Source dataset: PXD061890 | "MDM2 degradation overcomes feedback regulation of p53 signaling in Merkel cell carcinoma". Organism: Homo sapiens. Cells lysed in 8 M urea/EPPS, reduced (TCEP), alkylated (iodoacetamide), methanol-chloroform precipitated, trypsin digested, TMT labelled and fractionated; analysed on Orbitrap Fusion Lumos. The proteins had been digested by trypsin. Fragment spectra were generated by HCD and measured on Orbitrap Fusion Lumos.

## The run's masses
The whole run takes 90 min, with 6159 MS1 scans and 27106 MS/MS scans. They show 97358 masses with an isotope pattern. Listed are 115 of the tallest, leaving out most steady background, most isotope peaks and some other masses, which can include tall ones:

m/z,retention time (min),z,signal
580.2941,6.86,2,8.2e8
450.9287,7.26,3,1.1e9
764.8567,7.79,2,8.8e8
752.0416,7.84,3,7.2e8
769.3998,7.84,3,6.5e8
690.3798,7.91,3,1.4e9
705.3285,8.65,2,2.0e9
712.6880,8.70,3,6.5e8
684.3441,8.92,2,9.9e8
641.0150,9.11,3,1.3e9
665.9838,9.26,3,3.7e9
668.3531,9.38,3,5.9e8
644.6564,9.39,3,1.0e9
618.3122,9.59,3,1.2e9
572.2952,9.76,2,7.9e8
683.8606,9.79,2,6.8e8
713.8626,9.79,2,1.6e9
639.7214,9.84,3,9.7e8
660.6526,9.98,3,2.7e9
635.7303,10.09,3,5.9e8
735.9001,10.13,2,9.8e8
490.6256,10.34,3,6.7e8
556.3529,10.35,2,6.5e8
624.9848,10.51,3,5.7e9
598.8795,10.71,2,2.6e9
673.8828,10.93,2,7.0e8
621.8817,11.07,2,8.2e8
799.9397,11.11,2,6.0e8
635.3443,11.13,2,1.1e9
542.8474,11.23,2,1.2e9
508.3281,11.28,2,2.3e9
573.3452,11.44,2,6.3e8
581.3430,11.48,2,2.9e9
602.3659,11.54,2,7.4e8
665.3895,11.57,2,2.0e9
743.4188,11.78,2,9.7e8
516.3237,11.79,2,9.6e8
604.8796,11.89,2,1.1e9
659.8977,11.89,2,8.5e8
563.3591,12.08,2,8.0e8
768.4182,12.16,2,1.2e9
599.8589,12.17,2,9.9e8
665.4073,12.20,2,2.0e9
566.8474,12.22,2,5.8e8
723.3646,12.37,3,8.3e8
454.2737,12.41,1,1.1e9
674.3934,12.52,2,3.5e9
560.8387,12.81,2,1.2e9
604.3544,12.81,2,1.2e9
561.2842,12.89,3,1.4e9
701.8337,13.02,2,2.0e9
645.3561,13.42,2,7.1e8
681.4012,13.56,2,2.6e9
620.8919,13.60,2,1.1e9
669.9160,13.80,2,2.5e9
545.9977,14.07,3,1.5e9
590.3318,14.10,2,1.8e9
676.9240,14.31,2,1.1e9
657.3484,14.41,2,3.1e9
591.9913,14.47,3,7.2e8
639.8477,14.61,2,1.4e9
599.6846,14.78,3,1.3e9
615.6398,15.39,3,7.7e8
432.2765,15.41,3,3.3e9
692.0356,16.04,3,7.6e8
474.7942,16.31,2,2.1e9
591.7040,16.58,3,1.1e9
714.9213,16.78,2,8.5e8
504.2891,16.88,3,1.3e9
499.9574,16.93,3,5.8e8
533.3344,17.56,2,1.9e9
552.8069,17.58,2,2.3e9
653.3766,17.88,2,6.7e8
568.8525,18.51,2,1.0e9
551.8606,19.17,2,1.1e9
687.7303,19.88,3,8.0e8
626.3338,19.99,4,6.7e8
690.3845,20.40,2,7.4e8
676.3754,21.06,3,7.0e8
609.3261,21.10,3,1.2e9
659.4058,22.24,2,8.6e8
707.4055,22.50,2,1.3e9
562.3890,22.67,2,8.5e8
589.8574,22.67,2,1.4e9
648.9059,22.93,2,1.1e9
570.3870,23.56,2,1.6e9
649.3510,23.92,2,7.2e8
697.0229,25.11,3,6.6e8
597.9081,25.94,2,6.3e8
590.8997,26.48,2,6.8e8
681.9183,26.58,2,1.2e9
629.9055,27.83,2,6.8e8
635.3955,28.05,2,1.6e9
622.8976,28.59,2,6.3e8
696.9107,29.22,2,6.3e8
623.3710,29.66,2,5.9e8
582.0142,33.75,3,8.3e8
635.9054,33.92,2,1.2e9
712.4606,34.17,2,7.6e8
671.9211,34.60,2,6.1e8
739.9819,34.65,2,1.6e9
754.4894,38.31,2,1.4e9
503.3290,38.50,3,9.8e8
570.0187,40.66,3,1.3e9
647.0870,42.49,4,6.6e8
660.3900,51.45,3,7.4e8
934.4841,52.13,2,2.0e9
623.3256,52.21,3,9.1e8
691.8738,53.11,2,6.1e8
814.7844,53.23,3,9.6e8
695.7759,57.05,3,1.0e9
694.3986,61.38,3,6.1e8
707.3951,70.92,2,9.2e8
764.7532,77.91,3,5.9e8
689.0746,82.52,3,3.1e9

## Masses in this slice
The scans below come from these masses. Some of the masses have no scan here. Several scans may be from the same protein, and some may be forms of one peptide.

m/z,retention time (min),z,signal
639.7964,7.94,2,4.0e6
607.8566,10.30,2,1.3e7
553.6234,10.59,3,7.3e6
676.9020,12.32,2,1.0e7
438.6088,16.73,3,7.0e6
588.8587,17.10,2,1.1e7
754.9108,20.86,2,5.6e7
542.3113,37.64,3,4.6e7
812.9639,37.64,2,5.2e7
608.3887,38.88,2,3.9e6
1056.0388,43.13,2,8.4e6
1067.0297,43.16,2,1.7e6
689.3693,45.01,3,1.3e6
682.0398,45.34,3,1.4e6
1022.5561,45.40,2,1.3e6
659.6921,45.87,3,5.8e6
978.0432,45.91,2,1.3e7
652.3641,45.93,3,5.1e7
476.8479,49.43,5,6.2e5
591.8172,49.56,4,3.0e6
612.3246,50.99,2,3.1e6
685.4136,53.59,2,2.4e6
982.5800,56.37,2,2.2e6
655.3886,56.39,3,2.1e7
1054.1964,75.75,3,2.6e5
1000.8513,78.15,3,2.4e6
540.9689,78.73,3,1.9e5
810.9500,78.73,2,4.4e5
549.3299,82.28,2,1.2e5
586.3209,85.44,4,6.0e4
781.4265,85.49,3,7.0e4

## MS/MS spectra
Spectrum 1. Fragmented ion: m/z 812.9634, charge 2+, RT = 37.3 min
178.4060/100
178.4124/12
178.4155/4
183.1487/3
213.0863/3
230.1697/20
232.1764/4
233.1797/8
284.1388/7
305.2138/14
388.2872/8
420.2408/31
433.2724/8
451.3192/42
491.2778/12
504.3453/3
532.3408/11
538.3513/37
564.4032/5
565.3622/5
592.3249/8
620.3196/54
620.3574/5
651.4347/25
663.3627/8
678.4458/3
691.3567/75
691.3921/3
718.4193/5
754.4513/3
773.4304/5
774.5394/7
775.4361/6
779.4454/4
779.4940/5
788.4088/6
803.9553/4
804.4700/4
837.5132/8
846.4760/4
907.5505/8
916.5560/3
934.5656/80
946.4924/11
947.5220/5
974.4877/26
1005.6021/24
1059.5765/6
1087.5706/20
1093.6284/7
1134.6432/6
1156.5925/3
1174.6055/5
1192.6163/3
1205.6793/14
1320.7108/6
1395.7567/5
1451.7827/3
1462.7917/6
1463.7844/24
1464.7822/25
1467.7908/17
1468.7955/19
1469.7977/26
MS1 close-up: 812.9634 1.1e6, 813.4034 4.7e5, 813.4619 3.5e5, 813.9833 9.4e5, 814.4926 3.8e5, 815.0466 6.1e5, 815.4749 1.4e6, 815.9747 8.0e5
Leading candidate: [+304.2071]-DAEAPWLSK[+304.2071]
Conf.: 99%
Explained peaks:
m/z 451.3192: y1
m/z 538.3513: y2
m/z 651.4347: y3
m/z 837.5132: y4
m/z 934.5656: y5
m/z 1005.6021: y6
m/z 1134.6432: y7
m/z 1205.6793: y8
m/z 420.2408: b1
m/z 491.2778: b2
m/z 620.3196: b3
m/z 691.3567: b4
m/z 788.4088: b5
m/z 974.4877: b6
m/z 1087.5706: b7
m/z 1174.6055: b8
m/z 916.5560: y5-H2O
m/z 1156.5925: b8-H2O
m/z 592.3249: a3
m/z 663.3627: a4
m/z 946.4924: a6
m/z 1059.5765: a7
m/z 803.9553: p-H2O(2+)
m/z 284.1388: int. PW
m/z 305.2138: intact tag

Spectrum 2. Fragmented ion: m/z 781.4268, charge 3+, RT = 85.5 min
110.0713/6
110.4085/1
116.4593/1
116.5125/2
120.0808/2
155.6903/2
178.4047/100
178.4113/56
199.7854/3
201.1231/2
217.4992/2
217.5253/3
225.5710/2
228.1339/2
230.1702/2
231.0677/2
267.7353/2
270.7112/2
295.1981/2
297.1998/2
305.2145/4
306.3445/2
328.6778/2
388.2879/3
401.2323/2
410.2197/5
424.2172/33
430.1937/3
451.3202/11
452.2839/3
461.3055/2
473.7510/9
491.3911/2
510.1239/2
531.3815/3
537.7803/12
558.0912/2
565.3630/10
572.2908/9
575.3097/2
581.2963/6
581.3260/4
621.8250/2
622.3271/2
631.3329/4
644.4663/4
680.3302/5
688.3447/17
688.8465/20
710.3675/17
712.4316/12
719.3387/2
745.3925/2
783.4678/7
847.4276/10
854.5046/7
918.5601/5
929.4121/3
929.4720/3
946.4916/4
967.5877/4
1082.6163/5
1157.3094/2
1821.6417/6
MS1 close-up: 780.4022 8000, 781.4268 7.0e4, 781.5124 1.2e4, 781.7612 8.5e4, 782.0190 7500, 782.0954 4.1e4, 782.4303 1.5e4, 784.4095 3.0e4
Leading candidate: [+304.2071]-FEEHVQSVDIAAFNK[+304.2071]
Conf.: 99%
Explained peaks:
m/z 451.3202: y1
m/z 565.3630: y2
m/z 712.4316: y3
m/z 783.4678: y4
m/z 854.5046: y5
m/z 967.5877: y6
m/z 1082.6163: y7
m/z 452.2839: b1
m/z 581.3260: b2
m/z 710.3675: b3
m/z 847.4276: b4
m/z 424.2172: b4(2+)
m/z 946.4916: b5
m/z 473.7510: b5(2+)
m/z 537.7803: b6(2+)
m/z 581.2963: b7(2+)
m/z 688.3447: b9(2+)
m/z 572.2908: b7-H2O(2+)
m/z 621.8250: b8-H2O(2+)
m/z 228.1339: int. VQ
m/z 430.1937: int. QSVD
m/z 110.0713: immonium H
m/z 120.0808: immonium F
m/z 305.2145: intact tag
m/z 622.3271: b8-H2O(2+) 13C
m/z 688.8465: b9(2+) 13C

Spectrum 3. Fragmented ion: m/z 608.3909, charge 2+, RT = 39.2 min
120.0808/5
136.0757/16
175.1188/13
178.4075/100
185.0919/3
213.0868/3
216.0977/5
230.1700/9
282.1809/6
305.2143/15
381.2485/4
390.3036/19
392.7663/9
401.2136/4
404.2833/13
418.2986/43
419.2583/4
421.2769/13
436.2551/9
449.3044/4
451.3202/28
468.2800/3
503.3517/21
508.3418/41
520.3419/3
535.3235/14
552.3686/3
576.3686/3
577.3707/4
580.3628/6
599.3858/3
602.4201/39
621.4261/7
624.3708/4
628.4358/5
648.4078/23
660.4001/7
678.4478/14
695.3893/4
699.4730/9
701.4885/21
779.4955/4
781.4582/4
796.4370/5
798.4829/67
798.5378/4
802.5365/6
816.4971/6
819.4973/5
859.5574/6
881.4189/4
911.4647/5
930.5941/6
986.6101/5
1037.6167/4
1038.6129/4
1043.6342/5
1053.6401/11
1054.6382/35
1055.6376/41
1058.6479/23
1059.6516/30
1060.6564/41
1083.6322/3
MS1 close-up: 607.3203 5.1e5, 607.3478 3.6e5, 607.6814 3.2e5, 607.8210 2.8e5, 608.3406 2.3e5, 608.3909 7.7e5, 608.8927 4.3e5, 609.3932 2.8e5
Leading candidate: [+304.2071]-IPIAVSGVR
Conf.: 95%
Explained peaks:
m/z 175.1188: y1
m/z 798.4829: y8
m/z 418.2986: b1
m/z 628.4358: b3
m/z 699.4730: b4
m/z 798.5378: b5
m/z 401.2136: y4-NH3
m/z 781.4582: y8-NH3
m/z 390.3036: a1
m/z 599.3858: p-H2O(2+)
m/z 305.2143: intact tag

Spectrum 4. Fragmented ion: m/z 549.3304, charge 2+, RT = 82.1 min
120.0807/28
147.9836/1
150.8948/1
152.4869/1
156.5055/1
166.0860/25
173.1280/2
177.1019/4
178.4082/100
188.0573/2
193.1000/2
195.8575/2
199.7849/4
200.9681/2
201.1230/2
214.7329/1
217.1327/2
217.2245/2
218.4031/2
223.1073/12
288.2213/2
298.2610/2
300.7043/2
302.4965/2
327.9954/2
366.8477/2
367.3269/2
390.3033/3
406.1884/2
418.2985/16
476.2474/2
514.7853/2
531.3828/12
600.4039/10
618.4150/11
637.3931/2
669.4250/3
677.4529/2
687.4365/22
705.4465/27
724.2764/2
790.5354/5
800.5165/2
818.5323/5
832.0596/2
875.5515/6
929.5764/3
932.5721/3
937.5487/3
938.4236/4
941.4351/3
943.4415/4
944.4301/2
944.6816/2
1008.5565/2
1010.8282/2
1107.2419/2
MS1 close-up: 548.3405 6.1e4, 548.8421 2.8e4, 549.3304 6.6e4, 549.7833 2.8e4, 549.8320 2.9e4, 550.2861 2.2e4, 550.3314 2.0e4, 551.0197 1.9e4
Leading candidate: [+304.2071]-LLSSLGGF
Conf.: 99%
Explained peaks:
m/z 166.0860: y1
m/z 223.1073: y2
m/z 418.2985: b1
m/z 531.3828: b2
m/z 618.4150: b3
m/z 705.4465: b4
m/z 818.5323: b5
m/z 875.5515: b6
m/z 932.5721: b7
m/z 600.4039: b3-H2O
m/z 687.4365: b4-H2O
m/z 800.5165: b5-H2O
m/z 390.3033: a1
m/z 677.4529: a4
m/z 790.5354: a5
m/z 173.1280: int. LS-CO
m/z 201.1230: int. LS
m/z 120.0807: immonium F

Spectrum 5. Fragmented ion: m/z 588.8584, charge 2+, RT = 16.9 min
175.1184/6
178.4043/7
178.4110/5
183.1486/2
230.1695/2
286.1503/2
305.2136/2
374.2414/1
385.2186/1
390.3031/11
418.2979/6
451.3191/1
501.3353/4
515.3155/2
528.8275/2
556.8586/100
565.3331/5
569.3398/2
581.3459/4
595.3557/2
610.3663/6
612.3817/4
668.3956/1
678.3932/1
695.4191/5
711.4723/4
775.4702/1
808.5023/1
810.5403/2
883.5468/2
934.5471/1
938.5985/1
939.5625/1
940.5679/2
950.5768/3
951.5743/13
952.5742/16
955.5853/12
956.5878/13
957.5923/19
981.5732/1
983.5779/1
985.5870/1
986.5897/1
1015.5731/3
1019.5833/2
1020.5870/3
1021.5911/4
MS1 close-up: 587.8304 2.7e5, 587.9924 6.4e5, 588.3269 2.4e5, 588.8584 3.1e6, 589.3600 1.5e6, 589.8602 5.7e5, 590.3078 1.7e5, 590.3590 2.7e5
Leading candidate: [+304.2071]-IM[+15.9949]PIVQR
Conf.: 65%
Runners-up: anything else [35%]
Explained peaks:
m/z 175.1184: y1
m/z 612.3817: y5
m/z 418.2979: b1
m/z 565.3331: b2
m/z 775.4702: b4
m/z 286.1503: y2-NH3
m/z 385.2186: y3-NH3
m/z 595.3557: y5-NH3
m/z 695.4191: y6-CH4SO
m/z 501.3353: b2-CH4SO
m/z 711.4723: b4-CH4SO
m/z 810.5403: b5-CH4SO
m/z 938.5985: b6-CH4SO
m/z 390.3031: a1
m/z 556.8586: p-CH4SO(2+)
m/z 305.2136: intact tag

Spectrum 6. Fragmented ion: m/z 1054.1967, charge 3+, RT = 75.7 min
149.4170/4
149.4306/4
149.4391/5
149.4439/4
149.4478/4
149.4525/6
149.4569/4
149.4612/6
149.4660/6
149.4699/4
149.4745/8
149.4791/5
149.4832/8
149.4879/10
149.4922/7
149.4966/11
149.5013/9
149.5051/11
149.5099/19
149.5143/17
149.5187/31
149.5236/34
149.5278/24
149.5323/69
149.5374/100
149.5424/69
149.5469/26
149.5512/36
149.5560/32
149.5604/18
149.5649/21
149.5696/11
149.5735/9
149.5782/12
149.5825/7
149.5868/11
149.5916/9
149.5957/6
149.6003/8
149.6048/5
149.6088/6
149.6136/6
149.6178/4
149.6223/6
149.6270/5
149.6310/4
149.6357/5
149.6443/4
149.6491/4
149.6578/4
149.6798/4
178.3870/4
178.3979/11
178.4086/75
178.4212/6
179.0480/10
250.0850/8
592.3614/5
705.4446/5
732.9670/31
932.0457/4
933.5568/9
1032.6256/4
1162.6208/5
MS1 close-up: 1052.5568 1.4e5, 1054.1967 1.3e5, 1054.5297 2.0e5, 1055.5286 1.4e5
Leading candidate: [+304.2071]-SSILLDVK[+304.2071]PWDDETDM[+15.9949]AQLEAC[+57.0215]
Conf.: 65%
Runners-up: anything else [35%]
Explained peaks:
m/z 179.0480: y1
m/z 250.0850: y2
m/z 592.3614: b3
m/z 705.4446: b4
m/z 933.5568: b6
m/z 1032.6256: b7
m/z 732.9670: b8(2+)
m/z 932.0457: b11(2+)

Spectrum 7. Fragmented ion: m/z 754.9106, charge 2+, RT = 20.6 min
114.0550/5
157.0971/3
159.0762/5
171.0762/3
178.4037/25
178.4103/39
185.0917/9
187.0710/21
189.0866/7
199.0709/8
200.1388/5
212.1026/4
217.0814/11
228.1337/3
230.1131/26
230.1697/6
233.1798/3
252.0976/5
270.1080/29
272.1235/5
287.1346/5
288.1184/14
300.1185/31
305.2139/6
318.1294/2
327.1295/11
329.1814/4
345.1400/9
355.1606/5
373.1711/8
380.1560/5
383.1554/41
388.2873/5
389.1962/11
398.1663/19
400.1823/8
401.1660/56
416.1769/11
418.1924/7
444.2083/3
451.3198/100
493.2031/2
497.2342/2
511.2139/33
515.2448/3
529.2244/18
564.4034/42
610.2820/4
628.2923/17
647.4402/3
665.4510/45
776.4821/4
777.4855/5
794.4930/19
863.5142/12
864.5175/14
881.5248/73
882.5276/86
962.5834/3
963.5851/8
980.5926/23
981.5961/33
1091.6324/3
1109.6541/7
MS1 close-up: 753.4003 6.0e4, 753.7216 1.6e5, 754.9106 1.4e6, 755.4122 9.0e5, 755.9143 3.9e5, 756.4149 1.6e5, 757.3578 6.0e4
Leading candidate: [+42.0106]-AADTQVSETLK[+304.2071]
Conf.: 99%
Explained peaks:
m/z 451.3198: y1
m/z 564.4034: y2
m/z 665.4510: y3
m/z 794.4930: y4
m/z 881.5248: y5
m/z 980.5926: y6
m/z 114.0550: b1
m/z 185.0917: b2
m/z 300.1185: b3
m/z 401.1660: b4
m/z 529.2244: b5
m/z 628.2923: b6
m/z 647.4402: y3-H2O
m/z 776.4821: y4-H2O
m/z 863.5142: y5-H2O
m/z 962.5834: y6-H2O
m/z 1091.6324: y7-NH3
m/z 383.1554: b4-H2O
m/z 511.2139: b5-H2O
m/z 610.2820: b6-H2O
m/z 157.0971: a2
m/z 272.1235: a3
m/z 373.1711: a4
m/z 159.0762: int. AD-CO
m/z 187.0710: int. AD
m/z 189.0866: int. DT-CO
m/z 199.0709: int. DT-H2O
m/z 200.1388: int. QV-CO
m/z 212.1026: int. TQ-H2O
m/z 217.0814: int. DT
m/z 228.1337: int. QV
m/z 230.1131: int. TQ
m/z 270.1080: int. ADT-H2O
m/z 288.1184: int. ADT
m/z 318.1294: int. SET
m/z 327.1295: int. DTQ-H2O
m/z 329.1814: int. TQV
m/z 345.1400: int. DTQ
m/z 416.1769: int. ADTQ
m/z 444.2083: int. DTQV
m/z 305.2139: intact tag

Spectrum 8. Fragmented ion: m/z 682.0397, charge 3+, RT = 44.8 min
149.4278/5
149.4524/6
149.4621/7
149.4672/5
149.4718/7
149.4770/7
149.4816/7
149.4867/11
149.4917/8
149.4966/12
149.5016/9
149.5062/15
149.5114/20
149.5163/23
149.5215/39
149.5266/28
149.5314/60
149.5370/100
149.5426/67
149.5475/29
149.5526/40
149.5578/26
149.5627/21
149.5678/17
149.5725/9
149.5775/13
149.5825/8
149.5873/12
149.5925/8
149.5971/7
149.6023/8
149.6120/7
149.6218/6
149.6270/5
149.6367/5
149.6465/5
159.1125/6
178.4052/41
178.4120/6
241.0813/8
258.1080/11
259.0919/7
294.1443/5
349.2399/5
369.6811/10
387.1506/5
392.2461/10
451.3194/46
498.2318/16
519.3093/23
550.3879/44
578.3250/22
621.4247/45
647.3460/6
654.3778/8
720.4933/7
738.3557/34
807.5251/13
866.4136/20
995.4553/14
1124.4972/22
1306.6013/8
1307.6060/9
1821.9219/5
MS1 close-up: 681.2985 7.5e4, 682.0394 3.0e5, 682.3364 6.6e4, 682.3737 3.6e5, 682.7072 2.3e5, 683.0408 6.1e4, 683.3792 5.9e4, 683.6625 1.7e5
Leading candidate: [+304.2071]-SWC[+57.0215]QEELSVAVK[+304.2071]
Conf.: 99%
Explained peaks:
m/z 451.3194: y1
m/z 550.3879: y2
m/z 621.4247: y3
m/z 720.4933: y4
m/z 807.5251: y5
m/z 392.2461: b1
m/z 578.3250: b2
m/z 738.3557: b3
m/z 866.4136: b4
m/z 995.4553: b5
m/z 1124.4972: b6
m/z 1306.6013: b8-H2O
m/z 387.1506: int. QEE
m/z 1307.6060: b8-H2O 13C

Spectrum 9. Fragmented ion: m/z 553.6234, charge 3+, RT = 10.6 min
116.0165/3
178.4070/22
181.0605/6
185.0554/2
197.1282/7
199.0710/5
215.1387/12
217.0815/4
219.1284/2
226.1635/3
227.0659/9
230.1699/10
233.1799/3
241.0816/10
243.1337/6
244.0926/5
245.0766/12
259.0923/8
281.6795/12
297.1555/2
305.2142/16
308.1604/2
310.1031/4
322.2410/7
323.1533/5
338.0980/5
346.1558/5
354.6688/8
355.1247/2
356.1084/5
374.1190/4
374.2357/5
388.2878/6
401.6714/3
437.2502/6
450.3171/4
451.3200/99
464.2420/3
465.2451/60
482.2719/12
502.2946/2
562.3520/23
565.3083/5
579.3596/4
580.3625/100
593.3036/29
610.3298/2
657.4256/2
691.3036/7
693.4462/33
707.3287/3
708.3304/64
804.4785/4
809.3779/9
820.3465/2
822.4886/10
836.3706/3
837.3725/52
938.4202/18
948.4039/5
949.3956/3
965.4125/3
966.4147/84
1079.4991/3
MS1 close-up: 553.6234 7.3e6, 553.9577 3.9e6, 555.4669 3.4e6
Leading candidate: [+304.2071]-C[+57.0215]QDEELEK[+304.2071]
Conf.: 99%
Explained peaks:
m/z 451.3200: y1
m/z 226.1635: y1(2+)
m/z 580.3625: y2
m/z 693.4462: y3
m/z 822.4886: y4
m/z 465.2451: b1
m/z 593.3036: b2
m/z 708.3304: b3
m/z 837.3725: b4
m/z 966.4147: b5
m/z 1079.4991: b6
m/z 562.3520: y2-H2O
m/z 281.6795: y2-H2O(2+)
m/z 804.4785: y4-H2O
m/z 691.3036: b3-NH3
m/z 820.3465: b4-NH3
m/z 948.4039: b5-H2O
m/z 949.3956: b5-NH3
m/z 437.2502: a1
m/z 565.3083: a2
m/z 809.3779: a4
m/z 938.4202: a5
m/z 215.1387: int. EL-CO
m/z 217.0815: int. DE-CO
m/z 227.0659: int. DE-H2O
m/z 241.0816: int. EE-H2O
m/z 243.1337: int. EL
m/z 244.0926: int. QD
m/z 245.0766: int. DE
m/z 259.0923: int. EE
m/z 356.1084: int. DEE-H2O
m/z 374.1190: int. DEE
m/z 305.2142: intact tag

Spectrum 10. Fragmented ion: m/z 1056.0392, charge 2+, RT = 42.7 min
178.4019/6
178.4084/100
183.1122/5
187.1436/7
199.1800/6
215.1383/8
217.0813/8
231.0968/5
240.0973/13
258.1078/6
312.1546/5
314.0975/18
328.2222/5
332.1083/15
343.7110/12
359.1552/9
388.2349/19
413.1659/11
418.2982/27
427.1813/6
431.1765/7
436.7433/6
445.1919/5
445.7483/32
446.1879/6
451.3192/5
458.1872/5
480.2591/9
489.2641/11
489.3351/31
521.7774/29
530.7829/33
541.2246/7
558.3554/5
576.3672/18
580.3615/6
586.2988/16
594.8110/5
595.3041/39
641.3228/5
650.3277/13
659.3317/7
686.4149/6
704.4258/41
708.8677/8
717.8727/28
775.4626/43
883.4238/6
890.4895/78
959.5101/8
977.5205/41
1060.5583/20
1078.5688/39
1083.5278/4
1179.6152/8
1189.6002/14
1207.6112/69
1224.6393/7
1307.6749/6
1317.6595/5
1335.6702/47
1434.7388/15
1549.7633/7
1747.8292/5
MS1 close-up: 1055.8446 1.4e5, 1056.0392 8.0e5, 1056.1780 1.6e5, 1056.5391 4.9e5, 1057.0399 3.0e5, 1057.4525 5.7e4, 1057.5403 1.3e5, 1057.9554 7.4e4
Leading candidate: [+304.2071]-LASQADSTEQVDDTILT
Conf.: 99%
Explained peaks:
m/z 418.2982: b1
m/z 489.3351: b2
m/z 576.3672: b3
m/z 704.4258: b4
m/z 775.4626: b5
m/z 890.4895: b6
m/z 977.5205: b7
m/z 1078.5688: b8
m/z 1207.6112: b9
m/z 1335.6702: b10
m/z 1434.7388: b11
m/z 1549.7633: b12
m/z 215.1383: y2-H2O
m/z 328.2222: y3-H2O
m/z 558.3554: b3-H2O
m/z 686.4149: b4-H2O
m/z 959.5101: b7-H2O
m/z 1060.5583: b8-H2O
m/z 1189.6002: b9-H2O
m/z 1317.6595: b10-H2O
m/z 1747.8292: b14-H2O
m/z 1179.6152: a9
m/z 1307.6749: a10
m/z 217.0813: int. DT
m/z 231.0968: int. TE
m/z 240.0973: int. EQ-H2O
m/z 258.1078: int. EQ
m/z 314.0975: int. DDT-H2O
m/z 332.1083: int. DDT
m/z 359.1552: int. TEQ
m/z 431.1765: int. VDDT
m/z 445.1919: int. DDTI
m/z 446.1879: int. STEQ
m/z 458.1872: int. QVDD

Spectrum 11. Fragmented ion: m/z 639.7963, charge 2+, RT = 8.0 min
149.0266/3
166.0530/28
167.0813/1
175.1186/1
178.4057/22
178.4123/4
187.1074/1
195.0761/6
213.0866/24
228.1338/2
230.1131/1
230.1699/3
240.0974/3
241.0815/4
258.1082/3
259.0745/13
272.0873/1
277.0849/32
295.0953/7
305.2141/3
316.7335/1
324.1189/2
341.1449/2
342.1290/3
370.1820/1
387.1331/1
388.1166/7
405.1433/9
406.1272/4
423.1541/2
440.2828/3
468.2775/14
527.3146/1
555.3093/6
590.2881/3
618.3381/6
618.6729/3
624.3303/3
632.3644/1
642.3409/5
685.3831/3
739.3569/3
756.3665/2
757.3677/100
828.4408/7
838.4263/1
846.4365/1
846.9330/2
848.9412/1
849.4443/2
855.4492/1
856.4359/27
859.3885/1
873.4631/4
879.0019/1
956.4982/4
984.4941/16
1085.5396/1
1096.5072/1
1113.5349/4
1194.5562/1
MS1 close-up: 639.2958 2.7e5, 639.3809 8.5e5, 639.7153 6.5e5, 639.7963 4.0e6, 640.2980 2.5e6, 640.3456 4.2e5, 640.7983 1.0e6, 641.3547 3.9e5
Leading candidate: [+304.2071]-YSSDVQEM[+15.9949]
Conf.: 99%
Explained peaks:
m/z 166.0530: y1
m/z 295.0953: y2
m/z 423.1541: y3
m/z 468.2775: b1
m/z 555.3093: b2
m/z 642.3409: b3
m/z 757.3677: b4
m/z 856.4359: b5
m/z 984.4941: b6
m/z 1113.5349: b7
m/z 277.0849: y2-H2O
m/z 405.1433: y3-H2O
m/z 406.1272: y3-NH3
m/z 624.3303: b3-H2O
m/z 739.3569: b4-H2O
m/z 838.4263: b5-H2O
m/z 1096.5072: b7-NH3
m/z 440.2828: a1
m/z 527.3146: a2
m/z 828.4408: a5
m/z 956.4982: a6
m/z 1085.5396: a7
m/z 228.1338: int. VQ
m/z 230.1131: int. QE-CO
m/z 240.0974: int. QE-H2O
m/z 258.1082: int. QE
m/z 305.2141: intact tag

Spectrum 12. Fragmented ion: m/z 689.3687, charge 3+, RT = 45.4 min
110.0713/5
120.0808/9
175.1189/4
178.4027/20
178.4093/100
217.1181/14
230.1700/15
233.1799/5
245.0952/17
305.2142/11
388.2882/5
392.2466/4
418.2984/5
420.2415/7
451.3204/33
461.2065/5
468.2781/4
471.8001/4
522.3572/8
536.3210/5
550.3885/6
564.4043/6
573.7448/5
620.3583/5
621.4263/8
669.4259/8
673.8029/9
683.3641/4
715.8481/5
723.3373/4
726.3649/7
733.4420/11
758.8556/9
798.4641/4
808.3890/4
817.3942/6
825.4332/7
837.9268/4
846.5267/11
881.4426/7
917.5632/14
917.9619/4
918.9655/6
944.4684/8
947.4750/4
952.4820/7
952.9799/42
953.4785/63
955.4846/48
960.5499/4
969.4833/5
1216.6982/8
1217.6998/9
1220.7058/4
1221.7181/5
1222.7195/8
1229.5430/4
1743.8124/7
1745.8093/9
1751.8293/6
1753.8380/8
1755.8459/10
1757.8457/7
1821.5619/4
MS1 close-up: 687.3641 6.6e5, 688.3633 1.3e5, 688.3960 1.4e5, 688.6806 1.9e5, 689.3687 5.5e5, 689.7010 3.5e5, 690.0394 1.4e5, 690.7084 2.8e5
Leading candidate: [+304.2071]-SWC[+57.0215]QEELSVAVK[+304.2071], carrying a sodium ion in place of a proton (+21.982 Da) at an undetermined site
Conf.: 40%
Runners-up: anything else [60%]
Explained peaks:
m/z 451.3204: y1
m/z 550.3885: y2
m/z 621.4263: y3
m/z 536.3210: y7(2+)
m/z 837.9268: y11(2+)
m/z 392.2466: b1
m/z 683.3641: p-H2O(3+)
m/z 305.2142: intact tag

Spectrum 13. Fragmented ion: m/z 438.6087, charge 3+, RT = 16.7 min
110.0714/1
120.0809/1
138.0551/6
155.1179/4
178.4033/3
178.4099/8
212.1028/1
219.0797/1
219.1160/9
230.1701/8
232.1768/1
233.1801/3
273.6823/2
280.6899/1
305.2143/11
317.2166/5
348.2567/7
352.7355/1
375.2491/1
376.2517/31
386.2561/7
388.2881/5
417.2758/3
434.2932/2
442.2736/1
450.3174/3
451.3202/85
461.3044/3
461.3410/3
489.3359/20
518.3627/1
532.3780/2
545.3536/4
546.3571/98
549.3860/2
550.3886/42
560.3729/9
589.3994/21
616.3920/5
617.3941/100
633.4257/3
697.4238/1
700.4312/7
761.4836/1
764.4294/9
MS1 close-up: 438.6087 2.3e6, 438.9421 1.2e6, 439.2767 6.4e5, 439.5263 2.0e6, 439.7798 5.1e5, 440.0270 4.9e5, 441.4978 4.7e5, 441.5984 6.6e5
Leading candidate: [+304.2071]-ALGAM[+15.9949]VK[+304.2071]
Conf.: 99%
Explained peaks:
m/z 451.3202: y1
m/z 550.3886: y2
m/z 697.4238: y3
m/z 376.2517: b1
m/z 489.3359: b2
m/z 546.3571: b3
m/z 617.3941: b4
m/z 764.4294: b5
m/z 434.2932: y1-NH3
m/z 532.3780: y2-H2O
m/z 633.4257: y3-CH4SO
m/z 761.4836: y5-CH4SO
m/z 700.4312: b5-CH4SO
m/z 348.2567: a1
m/z 461.3410: a2
m/z 518.3627: a3
m/z 589.3994: a4
m/z 417.2758: p-CH4SO(3+)
m/z 219.0797: int. AM[+15.9949]
m/z 305.2143: intact tag

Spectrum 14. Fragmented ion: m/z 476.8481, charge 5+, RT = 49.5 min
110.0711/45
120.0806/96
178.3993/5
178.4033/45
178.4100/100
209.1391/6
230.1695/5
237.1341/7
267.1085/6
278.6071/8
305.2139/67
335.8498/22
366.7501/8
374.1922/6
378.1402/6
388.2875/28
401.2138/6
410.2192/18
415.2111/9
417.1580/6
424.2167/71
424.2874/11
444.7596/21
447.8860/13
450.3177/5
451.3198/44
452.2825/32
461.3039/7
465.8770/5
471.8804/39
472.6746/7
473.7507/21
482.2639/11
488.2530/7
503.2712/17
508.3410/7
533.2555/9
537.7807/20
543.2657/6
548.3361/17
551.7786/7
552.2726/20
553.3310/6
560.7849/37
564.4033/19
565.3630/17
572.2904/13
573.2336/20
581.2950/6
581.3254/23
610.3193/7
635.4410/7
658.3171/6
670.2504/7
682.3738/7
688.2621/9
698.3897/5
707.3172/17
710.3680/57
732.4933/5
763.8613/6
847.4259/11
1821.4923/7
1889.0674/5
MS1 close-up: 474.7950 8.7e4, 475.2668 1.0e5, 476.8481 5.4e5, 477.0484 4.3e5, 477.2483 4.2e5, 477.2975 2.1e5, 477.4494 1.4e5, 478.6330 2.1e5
Compared with scan 2, the neutral mass is about 37.95 Da heavier. Recurring here: that scan's b3, b4, b4(2+), b5(2+), b6(2+), b7(2+), y1 and y2. Shifted by that mass, divided by the ion's charge: that scan's b9(2+) to 707.3172.
Leading candidate: [+304.2071]-FEEHVQSVDIAAFNK[+304.2071] with a calcium ion in place of two protons (+37.947 Da) (unlocalised)
Conf.: 90%
Explained peaks:
m/z 451.3198: y1
m/z 565.3630: y2
m/z 560.7849: y7(2+)
m/z 610.3193: y8(2+)
m/z 452.2825: b1
m/z 581.3254: b2
m/z 710.3680: b3
m/z 847.4259: b4
m/z 424.2167: b4(2+)
m/z 473.7507: b5(2+)
m/z 537.7807: b6(2+)
m/z 581.2950: b7(2+)
m/z 707.3172: b9(2+)
m/z 763.8613: b10(2+)
m/z 548.3361: y2-NH3
m/z 551.7786: y7-H2O(2+)
m/z 552.2726: y7-NH3(2+)
m/z 415.2111: b4-H2O(2+)
m/z 572.2904: b7-H2O(2+)
m/z 424.2874: a1
m/z 553.3310: a2
m/z 682.3738: a3
m/z 209.1391: int. HV-CO
m/z 237.1341: int. HV
m/z 267.1085: int. EH
m/z 110.0711: immonium H
m/z 120.0806: immonium F
m/z 305.2139: intact tag

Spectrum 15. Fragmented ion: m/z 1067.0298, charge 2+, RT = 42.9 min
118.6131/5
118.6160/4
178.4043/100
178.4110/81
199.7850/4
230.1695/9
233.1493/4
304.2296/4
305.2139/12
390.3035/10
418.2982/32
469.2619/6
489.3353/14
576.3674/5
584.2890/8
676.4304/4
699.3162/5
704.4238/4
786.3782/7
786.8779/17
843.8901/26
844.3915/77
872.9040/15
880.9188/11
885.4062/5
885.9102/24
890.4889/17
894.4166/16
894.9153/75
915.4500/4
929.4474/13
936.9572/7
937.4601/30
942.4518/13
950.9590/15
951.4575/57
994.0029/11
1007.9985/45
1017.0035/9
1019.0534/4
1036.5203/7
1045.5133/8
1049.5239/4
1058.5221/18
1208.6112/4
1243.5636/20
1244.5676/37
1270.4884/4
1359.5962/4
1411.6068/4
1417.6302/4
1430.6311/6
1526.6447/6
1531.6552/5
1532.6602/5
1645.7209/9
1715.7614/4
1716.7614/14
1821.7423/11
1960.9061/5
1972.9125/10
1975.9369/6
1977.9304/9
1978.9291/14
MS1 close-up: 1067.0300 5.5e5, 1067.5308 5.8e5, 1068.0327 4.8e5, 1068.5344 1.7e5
Leading candidate: [+304.2071]-LASQADSTEQVDDTILT and a sodium ion in place of a proton (+21.982 Da), position not fixed by the fragments
Conf.: 40%
Runners-up: anything else [60%]
Explained peaks:
m/z 233.1493: y2
m/z 584.2890: y5
m/z 699.3162: y6
m/z 1243.5636: y11
m/z 1715.7614: y16
m/z 418.2982: b1
m/z 489.3353: b2
m/z 576.3674: b3
m/z 704.4238: b4
m/z 890.4889: b6
m/z 1411.6068: y13-H2O
m/z 390.3035: a1
m/z 676.4304: a4
m/z 1058.5221: p-NH3(2+)
m/z 305.2139: intact tag

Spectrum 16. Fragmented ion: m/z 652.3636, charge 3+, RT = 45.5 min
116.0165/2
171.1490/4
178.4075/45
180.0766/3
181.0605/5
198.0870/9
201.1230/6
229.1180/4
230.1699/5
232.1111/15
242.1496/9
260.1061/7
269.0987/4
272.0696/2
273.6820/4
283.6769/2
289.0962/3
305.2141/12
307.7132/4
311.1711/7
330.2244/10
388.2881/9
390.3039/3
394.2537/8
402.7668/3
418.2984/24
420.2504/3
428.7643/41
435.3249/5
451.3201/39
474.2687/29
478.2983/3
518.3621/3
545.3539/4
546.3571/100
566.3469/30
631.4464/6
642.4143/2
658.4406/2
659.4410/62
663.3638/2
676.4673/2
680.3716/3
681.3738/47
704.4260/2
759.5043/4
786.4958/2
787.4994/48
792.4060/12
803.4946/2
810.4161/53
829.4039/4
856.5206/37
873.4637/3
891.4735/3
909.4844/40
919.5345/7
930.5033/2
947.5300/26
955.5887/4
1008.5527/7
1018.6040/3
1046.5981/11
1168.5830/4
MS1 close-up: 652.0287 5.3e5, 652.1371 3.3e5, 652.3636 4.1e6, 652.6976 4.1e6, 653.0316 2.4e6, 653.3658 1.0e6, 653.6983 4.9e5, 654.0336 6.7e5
Leading candidate: [+304.2071]-LQIQC[+57.0215]VVEDDK[+304.2071]
Conf.: 99%
Explained peaks:
m/z 451.3201: y1
m/z 566.3469: y2
m/z 283.6769: y2(2+)
m/z 681.3738: y3
m/z 810.4161: y4
m/z 909.4844: y5
m/z 1008.5527: y6
m/z 1168.5830: y7
m/z 418.2984: b1
m/z 546.3571: b2
m/z 659.4410: b3
m/z 787.4994: b4
m/z 947.5300: b5
m/z 1046.5981: b6
m/z 663.3638: y3-H2O
m/z 792.4060: y4-H2O
m/z 891.4735: y5-H2O
m/z 642.4143: b3-NH3
m/z 930.5033: b5-NH3
m/z 390.3039: a1
m/z 518.3621: a2
m/z 631.4464: a3
m/z 759.5043: a4
m/z 919.5345: a5
m/z 1018.6040: a6
m/z 201.1230: int. VE-CO
m/z 229.1180: int. VE
m/z 232.1111: int. C[+57.0215]V-CO
m/z 242.1496: int. QI
m/z 260.1061: int. C[+57.0215]V
m/z 289.0962: int. QC[+57.0215]
m/z 305.2141: intact tag

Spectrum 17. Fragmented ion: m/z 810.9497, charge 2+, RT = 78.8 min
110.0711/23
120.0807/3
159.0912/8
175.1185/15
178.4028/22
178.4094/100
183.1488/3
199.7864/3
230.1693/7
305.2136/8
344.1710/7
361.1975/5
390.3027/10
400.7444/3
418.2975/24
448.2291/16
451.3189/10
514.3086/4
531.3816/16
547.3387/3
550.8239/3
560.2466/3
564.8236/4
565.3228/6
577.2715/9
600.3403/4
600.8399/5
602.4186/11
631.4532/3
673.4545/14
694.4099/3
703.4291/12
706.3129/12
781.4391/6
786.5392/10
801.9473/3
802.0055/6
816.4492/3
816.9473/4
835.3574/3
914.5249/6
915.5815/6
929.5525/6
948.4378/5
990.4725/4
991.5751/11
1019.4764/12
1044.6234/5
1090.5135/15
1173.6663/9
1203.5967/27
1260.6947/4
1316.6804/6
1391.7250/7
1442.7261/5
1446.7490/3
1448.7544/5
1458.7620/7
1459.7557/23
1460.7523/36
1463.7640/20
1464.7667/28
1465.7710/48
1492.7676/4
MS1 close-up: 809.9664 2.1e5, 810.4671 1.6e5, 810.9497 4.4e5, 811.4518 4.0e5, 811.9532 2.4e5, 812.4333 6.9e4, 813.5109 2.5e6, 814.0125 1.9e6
Leading candidate: [+304.2071]-LLAALEEESWR
Conf.: 99%
Explained peaks:
m/z 175.1185: y1
m/z 361.1975: y2
m/z 448.2291: y3
m/z 577.2715: y4
m/z 706.3129: y5
m/z 835.3574: y6
m/z 948.4378: y7
m/z 1019.4764: y8
m/z 1090.5135: y9
m/z 1203.5967: y10
m/z 418.2975: b1
m/z 531.3816: b2
m/z 602.4186: b3
m/z 673.4545: b4
m/z 786.5392: b5
m/z 915.5815: b6
m/z 1044.6234: b7
m/z 1173.6663: b8
m/z 1260.6947: b9
m/z 344.1710: y2-NH3
m/z 560.2466: y4-NH3
m/z 390.3027: a1
m/z 801.9473: p-H2O(2+)
m/z 159.0912: immonium W
m/z 305.2136: intact tag

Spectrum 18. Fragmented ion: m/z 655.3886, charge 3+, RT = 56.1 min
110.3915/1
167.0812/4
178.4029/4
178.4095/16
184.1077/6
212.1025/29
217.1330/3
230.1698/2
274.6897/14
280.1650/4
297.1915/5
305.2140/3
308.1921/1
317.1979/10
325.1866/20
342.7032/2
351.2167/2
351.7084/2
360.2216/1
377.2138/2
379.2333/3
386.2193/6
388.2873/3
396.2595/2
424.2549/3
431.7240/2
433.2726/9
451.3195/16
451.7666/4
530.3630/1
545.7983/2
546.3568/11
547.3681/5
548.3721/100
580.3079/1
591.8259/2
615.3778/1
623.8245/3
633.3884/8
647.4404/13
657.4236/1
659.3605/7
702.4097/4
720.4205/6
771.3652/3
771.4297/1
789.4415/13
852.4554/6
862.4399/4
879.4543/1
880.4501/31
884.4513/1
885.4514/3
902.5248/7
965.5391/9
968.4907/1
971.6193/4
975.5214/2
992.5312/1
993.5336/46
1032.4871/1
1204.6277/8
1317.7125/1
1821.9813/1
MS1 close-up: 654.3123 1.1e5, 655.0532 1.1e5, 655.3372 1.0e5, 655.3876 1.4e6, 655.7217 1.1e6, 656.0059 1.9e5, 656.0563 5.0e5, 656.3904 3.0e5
Leading candidate: [+304.2071]-QLSSC[+57.0215]LPNIVPK[+304.2071]
Conf.: 99%
Explained peaks:
m/z 451.3195: y1
m/z 548.3721: y2
m/z 274.6897: y2(2+)
m/z 647.4404: y3
m/z 971.6193: y6
m/z 433.2726: b1
m/z 546.3568: b2
m/z 633.3884: b3
m/z 720.4205: b4
m/z 880.4501: b5
m/z 993.5336: b6
m/z 1204.6277: b8
m/z 1317.7125: b9
m/z 530.3630: y2-H2O
m/z 615.3778: b3-H2O
m/z 702.4097: b4-H2O
m/z 862.4399: b5-H2O
m/z 975.5214: b6-H2O
m/z 852.4554: a5
m/z 965.5391: a6
m/z 184.1077: int. PN-CO
m/z 212.1025: int. PN
m/z 325.1866: int. LPN
m/z 424.2549: int. PNIV
m/z 305.2140: intact tag

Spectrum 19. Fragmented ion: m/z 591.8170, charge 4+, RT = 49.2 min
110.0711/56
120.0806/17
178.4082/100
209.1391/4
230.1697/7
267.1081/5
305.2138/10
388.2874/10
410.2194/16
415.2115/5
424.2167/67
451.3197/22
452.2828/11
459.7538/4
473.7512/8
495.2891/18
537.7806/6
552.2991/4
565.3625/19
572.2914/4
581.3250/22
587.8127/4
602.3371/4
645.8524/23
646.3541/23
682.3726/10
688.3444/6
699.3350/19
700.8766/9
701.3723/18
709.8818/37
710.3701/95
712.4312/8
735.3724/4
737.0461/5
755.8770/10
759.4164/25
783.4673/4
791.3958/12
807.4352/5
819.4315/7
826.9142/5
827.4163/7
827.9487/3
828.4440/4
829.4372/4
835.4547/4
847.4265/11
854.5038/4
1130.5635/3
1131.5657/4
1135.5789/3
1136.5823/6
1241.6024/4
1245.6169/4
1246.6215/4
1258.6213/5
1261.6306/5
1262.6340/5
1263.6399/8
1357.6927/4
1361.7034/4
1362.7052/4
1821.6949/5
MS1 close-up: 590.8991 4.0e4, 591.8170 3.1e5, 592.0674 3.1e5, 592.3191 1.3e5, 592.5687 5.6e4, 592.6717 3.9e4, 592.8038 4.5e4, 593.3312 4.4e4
Compared with scan 2, the neutral mass is about 21.98 Da heavier. Shared peaks include that scan's b4(2+), b5(2+), b6(2+), y1, y2, y3, y4 and y5. Shifted by that mass, divided by the ion's charge: that scan's b9(2+) to 699.3350.
Leading candidate: [+304.2071]-FEEHVQSVDIAAFNK[+304.2071] plus a sodium ion in place of a proton (+21.982 Da), site not determined
Conf.: 90%
Explained peaks:
m/z 451.3197: y1
m/z 565.3625: y2
m/z 712.4312: y3
m/z 783.4673: y4
m/z 854.5038: y5
m/z 602.3371: y8(2+)
m/z 645.8524: y9(2+)
m/z 709.8818: y10(2+)
m/z 759.4164: y11(2+)
m/z 827.9487: y12(2+)
m/z 552.2991: y12(3+)
m/z 452.2828: b1
m/z 581.3250: b2
m/z 710.3701: b3
m/z 847.4265: b4
m/z 424.2167: b4(2+)
m/z 473.7512: b5(2+)
m/z 537.7806: b6(2+)
m/z 699.3350: b9(2+)
m/z 755.8770: b10(2+)
m/z 791.3958: b11(2+)
m/z 826.9142: b12(2+)
m/z 700.8766: y10-H2O(2+)
m/z 701.3723: y10-NH3(2+)
m/z 819.4315: y12-NH3(2+)
m/z 415.2115: b4-H2O(2+)
m/z 572.2914: b7-H2O(2+)
m/z 682.3726: a3
m/z 267.1081: int. EH
m/z 110.0711: immonium H
m/z 120.0806: immonium F
m/z 305.2138: intact tag
m/z 646.3541: y9(2+) 13C
m/z 827.4163: b12(2+) 13C
m/z 828.4440: y12(2+) 13C

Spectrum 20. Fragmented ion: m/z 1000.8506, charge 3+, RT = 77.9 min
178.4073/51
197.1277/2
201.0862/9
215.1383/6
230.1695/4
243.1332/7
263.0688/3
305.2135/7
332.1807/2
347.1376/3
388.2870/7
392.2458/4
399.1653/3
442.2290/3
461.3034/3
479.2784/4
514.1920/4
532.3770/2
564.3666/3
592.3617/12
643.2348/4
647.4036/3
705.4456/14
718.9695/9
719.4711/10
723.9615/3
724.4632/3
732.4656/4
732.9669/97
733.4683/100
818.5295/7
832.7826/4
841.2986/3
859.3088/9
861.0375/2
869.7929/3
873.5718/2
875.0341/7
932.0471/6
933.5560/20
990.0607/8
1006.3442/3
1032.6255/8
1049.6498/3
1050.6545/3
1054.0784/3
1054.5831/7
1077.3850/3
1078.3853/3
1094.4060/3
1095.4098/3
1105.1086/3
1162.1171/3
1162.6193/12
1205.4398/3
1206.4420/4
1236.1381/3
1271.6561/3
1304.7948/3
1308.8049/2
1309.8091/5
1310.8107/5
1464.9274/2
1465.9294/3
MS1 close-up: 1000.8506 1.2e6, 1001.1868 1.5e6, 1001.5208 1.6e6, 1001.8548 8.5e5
Leading candidate: [+304.2071]-SSILLDVK[+304.2071]PWDDETDM[+15.9949]AQLEA
Conf.: 99%
Explained peaks:
m/z 332.1807: y3
m/z 392.2458: b1
m/z 479.2784: b2
m/z 592.3617: b3
m/z 705.4456: b4
m/z 818.5295: b5
m/z 933.5560: b6
m/z 1032.6255: b7
m/z 1464.9274: b8
m/z 732.9669: b8(2+)
m/z 932.0471: b11(2+)
m/z 1054.0784: b13(2+)
m/z 1162.1171: b15(2+)
m/z 201.0862: y2-H2O
m/z 442.2290: y4-H2O
m/z 723.9615: b8-H2O(2+)
m/z 564.3666: a3
m/z 347.1376: int. M[+15.9949]AQ
m/z 399.1653: int. PWD
m/z 514.1920: int. PWDD
m/z 643.2348: int. PWDDE
m/z 647.4036: int. DVK[+304.2071]
m/z 305.2135: intact tag
m/z 724.4632: b8-H2O(2+) 13C
m/z 733.4683: b8(2+) 13C
m/z 1465.9294: b8 13C

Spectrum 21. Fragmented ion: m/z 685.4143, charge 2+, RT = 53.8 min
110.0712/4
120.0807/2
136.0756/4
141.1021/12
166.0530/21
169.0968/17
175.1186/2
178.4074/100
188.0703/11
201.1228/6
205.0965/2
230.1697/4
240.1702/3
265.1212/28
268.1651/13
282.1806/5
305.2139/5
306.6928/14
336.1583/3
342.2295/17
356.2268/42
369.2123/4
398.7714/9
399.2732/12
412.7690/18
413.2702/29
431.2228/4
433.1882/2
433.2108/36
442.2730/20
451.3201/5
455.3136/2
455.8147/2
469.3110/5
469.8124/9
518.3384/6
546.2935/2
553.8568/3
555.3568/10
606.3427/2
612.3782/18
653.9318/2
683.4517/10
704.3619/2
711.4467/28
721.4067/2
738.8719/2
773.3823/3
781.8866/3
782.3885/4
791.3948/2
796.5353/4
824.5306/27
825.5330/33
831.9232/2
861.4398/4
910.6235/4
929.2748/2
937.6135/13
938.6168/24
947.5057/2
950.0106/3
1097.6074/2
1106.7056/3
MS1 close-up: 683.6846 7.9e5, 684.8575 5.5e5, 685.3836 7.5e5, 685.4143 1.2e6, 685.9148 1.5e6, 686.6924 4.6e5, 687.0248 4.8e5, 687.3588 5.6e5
Leading candidate: [+304.2071]-HLGVILPAVM[+15.9949]
Conf.: 99%
Explained peaks:
m/z 166.0530: y1
m/z 265.1212: y2
m/z 336.1583: y3
m/z 433.2108: y4
m/z 546.2935: y5
m/z 442.2730: b1
m/z 555.3568: b2
m/z 612.3782: b3
m/z 711.4467: b4
m/z 824.5306: b5
m/z 412.7690: b5(2+)
m/z 937.6135: b6
m/z 469.3110: b6(2+)
m/z 201.1228: y2-CH4SO
m/z 369.2123: y4-CH4SO
m/z 683.4517: a4
m/z 796.5353: a5
m/z 268.1651: int. PAV
m/z 282.1806: int. LPA
m/z 110.0712: immonium H
m/z 305.2139: intact tag

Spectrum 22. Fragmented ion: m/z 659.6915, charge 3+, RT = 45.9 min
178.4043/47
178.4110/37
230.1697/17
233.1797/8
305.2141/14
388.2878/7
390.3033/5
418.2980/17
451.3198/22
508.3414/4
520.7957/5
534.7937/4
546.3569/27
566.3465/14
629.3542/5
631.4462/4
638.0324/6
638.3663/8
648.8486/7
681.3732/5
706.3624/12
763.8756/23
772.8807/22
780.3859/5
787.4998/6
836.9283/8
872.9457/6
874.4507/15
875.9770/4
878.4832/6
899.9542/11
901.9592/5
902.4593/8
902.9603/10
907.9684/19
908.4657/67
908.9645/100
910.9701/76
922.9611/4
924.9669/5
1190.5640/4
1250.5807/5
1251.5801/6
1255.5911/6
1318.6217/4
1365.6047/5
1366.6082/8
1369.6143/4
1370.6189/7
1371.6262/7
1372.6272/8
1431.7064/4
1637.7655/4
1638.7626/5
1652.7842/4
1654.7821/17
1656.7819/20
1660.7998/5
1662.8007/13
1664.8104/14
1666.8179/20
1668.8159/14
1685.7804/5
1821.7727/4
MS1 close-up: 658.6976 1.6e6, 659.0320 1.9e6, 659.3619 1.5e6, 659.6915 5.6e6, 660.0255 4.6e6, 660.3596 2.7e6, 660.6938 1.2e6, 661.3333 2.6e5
Leading candidate: [+304.2071]-LQIQC[+57.0215]VVEDDK[+304.2071], carrying a sodium ion in place of a proton (+21.982 Da) at an undetermined site
Conf.: 40%
Runners-up: anything else [60%]
Explained peaks:
m/z 451.3198: y1
m/z 566.3465: y2
m/z 681.3732: y3
m/z 1190.5640: y7
m/z 1318.6217: y8
m/z 1431.7064: y9
m/z 780.3859: y10(2+)
m/z 418.2980: b1
m/z 546.3569: b2
m/z 787.4998: b4
m/z 390.3033: a1
m/z 631.4462: a3
m/z 305.2141: intact tag

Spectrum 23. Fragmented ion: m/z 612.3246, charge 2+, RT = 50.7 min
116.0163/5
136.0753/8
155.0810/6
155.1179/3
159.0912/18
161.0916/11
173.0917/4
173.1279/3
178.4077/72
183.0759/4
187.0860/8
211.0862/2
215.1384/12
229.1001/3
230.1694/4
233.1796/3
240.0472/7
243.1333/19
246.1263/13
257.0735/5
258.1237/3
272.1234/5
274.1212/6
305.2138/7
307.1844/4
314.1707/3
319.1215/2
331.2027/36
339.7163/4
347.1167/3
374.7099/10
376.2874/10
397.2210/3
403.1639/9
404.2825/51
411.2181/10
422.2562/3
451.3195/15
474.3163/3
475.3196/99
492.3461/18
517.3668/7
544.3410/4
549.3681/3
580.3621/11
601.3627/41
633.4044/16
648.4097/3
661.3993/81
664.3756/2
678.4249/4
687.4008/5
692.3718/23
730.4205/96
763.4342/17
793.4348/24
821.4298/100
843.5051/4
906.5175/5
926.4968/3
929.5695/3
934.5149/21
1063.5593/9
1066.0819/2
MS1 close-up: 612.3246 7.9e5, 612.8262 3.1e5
Leading candidate: [+304.2071]-VAWC[+57.0215]LEAA
Conf.: 98%
Explained peaks:
m/z 161.0916: y2
m/z 404.2825: b1
m/z 475.3196: b2
m/z 661.3993: b3
m/z 821.4298: b4
m/z 934.5149: b5
m/z 1063.5593: b6
m/z 272.1234: y3-H2O
m/z 376.2874: a1
m/z 633.4044: a3
m/z 793.4348: a4
m/z 906.5175: a5
m/z 215.1384: int. LE-CO
m/z 243.1333: int. LE
m/z 246.1263: int. C[+57.0215]L-CO
m/z 258.1237: int. AW
m/z 274.1212: int. C[+57.0215]L
m/z 314.1707: int. LEA
m/z 319.1215: int. WC[+57.0215]-CO
m/z 347.1167: int. WC[+57.0215]
m/z 403.1639: int. C[+57.0215]LE
m/z 159.0912: immonium W
m/z 305.2138: intact tag

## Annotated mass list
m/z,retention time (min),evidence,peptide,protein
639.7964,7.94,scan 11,[+304.2071]-YSSDVQEM[+15.9949],GCN1
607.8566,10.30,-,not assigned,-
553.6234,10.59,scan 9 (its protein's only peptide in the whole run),[+304.2071]-C[+57.0215]QDEELEK[+304.2071],KIF4A (or a close relative) (rests on one peptide)
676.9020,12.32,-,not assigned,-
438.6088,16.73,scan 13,[+304.2071]-ALGAM[+15.9949]VK[+304.2071],GCN1
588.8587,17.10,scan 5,[+304.2071]-IM[+15.9949]PIVQR (uncertain),"GCN1, if the peptide is right"
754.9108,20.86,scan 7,[+42.0106]-AADTQVSETLK[+304.2071],GCN1
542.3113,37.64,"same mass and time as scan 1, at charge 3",[+304.2071]-DAEAPWLSK[+304.2071],EEF1D
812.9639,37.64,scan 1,[+304.2071]-DAEAPWLSK[+304.2071],EEF1D
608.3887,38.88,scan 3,[+304.2071]-IPIAVSGVR,GCN1
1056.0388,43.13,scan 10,[+304.2071]-LASQADSTEQVDDTILT,GCN1
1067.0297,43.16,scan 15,"[+304.2071]-LASQADSTEQVDDTILT and a sodium ion in place of a proton (+21.982 Da), position not fixed by the fragments (only a guess)","GCN1, if the peptide is right"
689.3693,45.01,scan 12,"[+304.2071]-SWC[+57.0215]QEELSVAVK[+304.2071] plus a sodium ion in place of a proton (+21.982 Da), site not determined (only a guess)","GCN1, if the peptide is right"
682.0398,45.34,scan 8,[+304.2071]-SWC[+57.0215]QEELSVAVK[+304.2071],GCN1
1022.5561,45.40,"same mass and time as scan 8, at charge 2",[+304.2071]-SWC[+57.0215]QEELSVAVK[+304.2071],GCN1
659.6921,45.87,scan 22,[+304.2071]-LQIQC[+57.0215]VVEDDK[+304.2071] + a sodium ion in place of a proton (+21.982 Da) (site open) (only a guess),"EEF1D (or a close relative), if the peptide is right"
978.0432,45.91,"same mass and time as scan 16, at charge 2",[+304.2071]-LQIQC[+57.0215]VVEDDK[+304.2071],EEF1D (or a close relative)
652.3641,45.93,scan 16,[+304.2071]-LQIQC[+57.0215]VVEDDK[+304.2071],EEF1D (or a close relative)
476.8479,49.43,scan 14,[+304.2071]-FEEHVQSVDIAAFNK[+304.2071] + a calcium ion in place of two protons (+37.947 Da) (site open),EEF1D (or a close relative)
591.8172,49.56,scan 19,[+304.2071]-FEEHVQSVDIAAFNK[+304.2071] with a sodium ion in place of a proton (+21.982 Da) (unlocalised),EEF1D (or a close relative)
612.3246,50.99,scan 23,[+304.2071]-VAWC[+57.0215]LEAA,EEF1D
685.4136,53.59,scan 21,[+304.2071]-HLGVILPAVM[+15.9949],GCN1
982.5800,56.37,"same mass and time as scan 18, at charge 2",[+304.2071]-QLSSC[+57.0215]LPNIVPK[+304.2071],GCN1
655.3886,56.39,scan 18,[+304.2071]-QLSSC[+57.0215]LPNIVPK[+304.2071],GCN1
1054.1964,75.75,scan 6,[+304.2071]-SSILLDVK[+304.2071]PWDDETDM[+15.9949]AQLEAC[+57.0215] (uncertain),"EEF1D (or a close relative), if the peptide is right"
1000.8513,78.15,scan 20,[+304.2071]-SSILLDVK[+304.2071]PWDDETDM[+15.9949]AQLEA,EEF1D (or a close relative)
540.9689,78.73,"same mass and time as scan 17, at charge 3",[+304.2071]-LLAALEEESWR,GCN1
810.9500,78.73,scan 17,[+304.2071]-LLAALEEESWR,GCN1
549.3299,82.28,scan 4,[+304.2071]-LLSSLGGF,GCN1
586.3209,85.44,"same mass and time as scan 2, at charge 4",[+304.2071]-FEEHVQSVDIAAFNK[+304.2071],EEF1D (or a close relative)
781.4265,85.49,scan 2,[+304.2071]-FEEHVQSVDIAAFNK[+304.2071],EEF1D (or a close relative)

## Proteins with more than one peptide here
- Scans 1, 2, 14, 16, 19, 20 and 23: 5 peptides of Isoform 2 of Elongation factor 1-delta (EEF1D, P29692-2). These scans cover residues 311-319, 337-344, 562-582, 609-619 and 632-646 of its 647 residues. 3 of the peptides could also come from a close relative. Scans 6 and 22 may belong here too.
- Scans 3, 4, 7, 8, 10, 11, 13, 17, 18 and 21: 10 peptides of Stalled ribosome sensor GCN1 (GCN1, Q92616). These scans cover residues 2-12, 591-598, 937-948, 1502-1512, 1531-1542, 1680-1686, 2108-2117, 2505-2512, 2522-2530 and 2655-2671 of its 2671 residues. Scans 5, 12 and 15 may belong here too.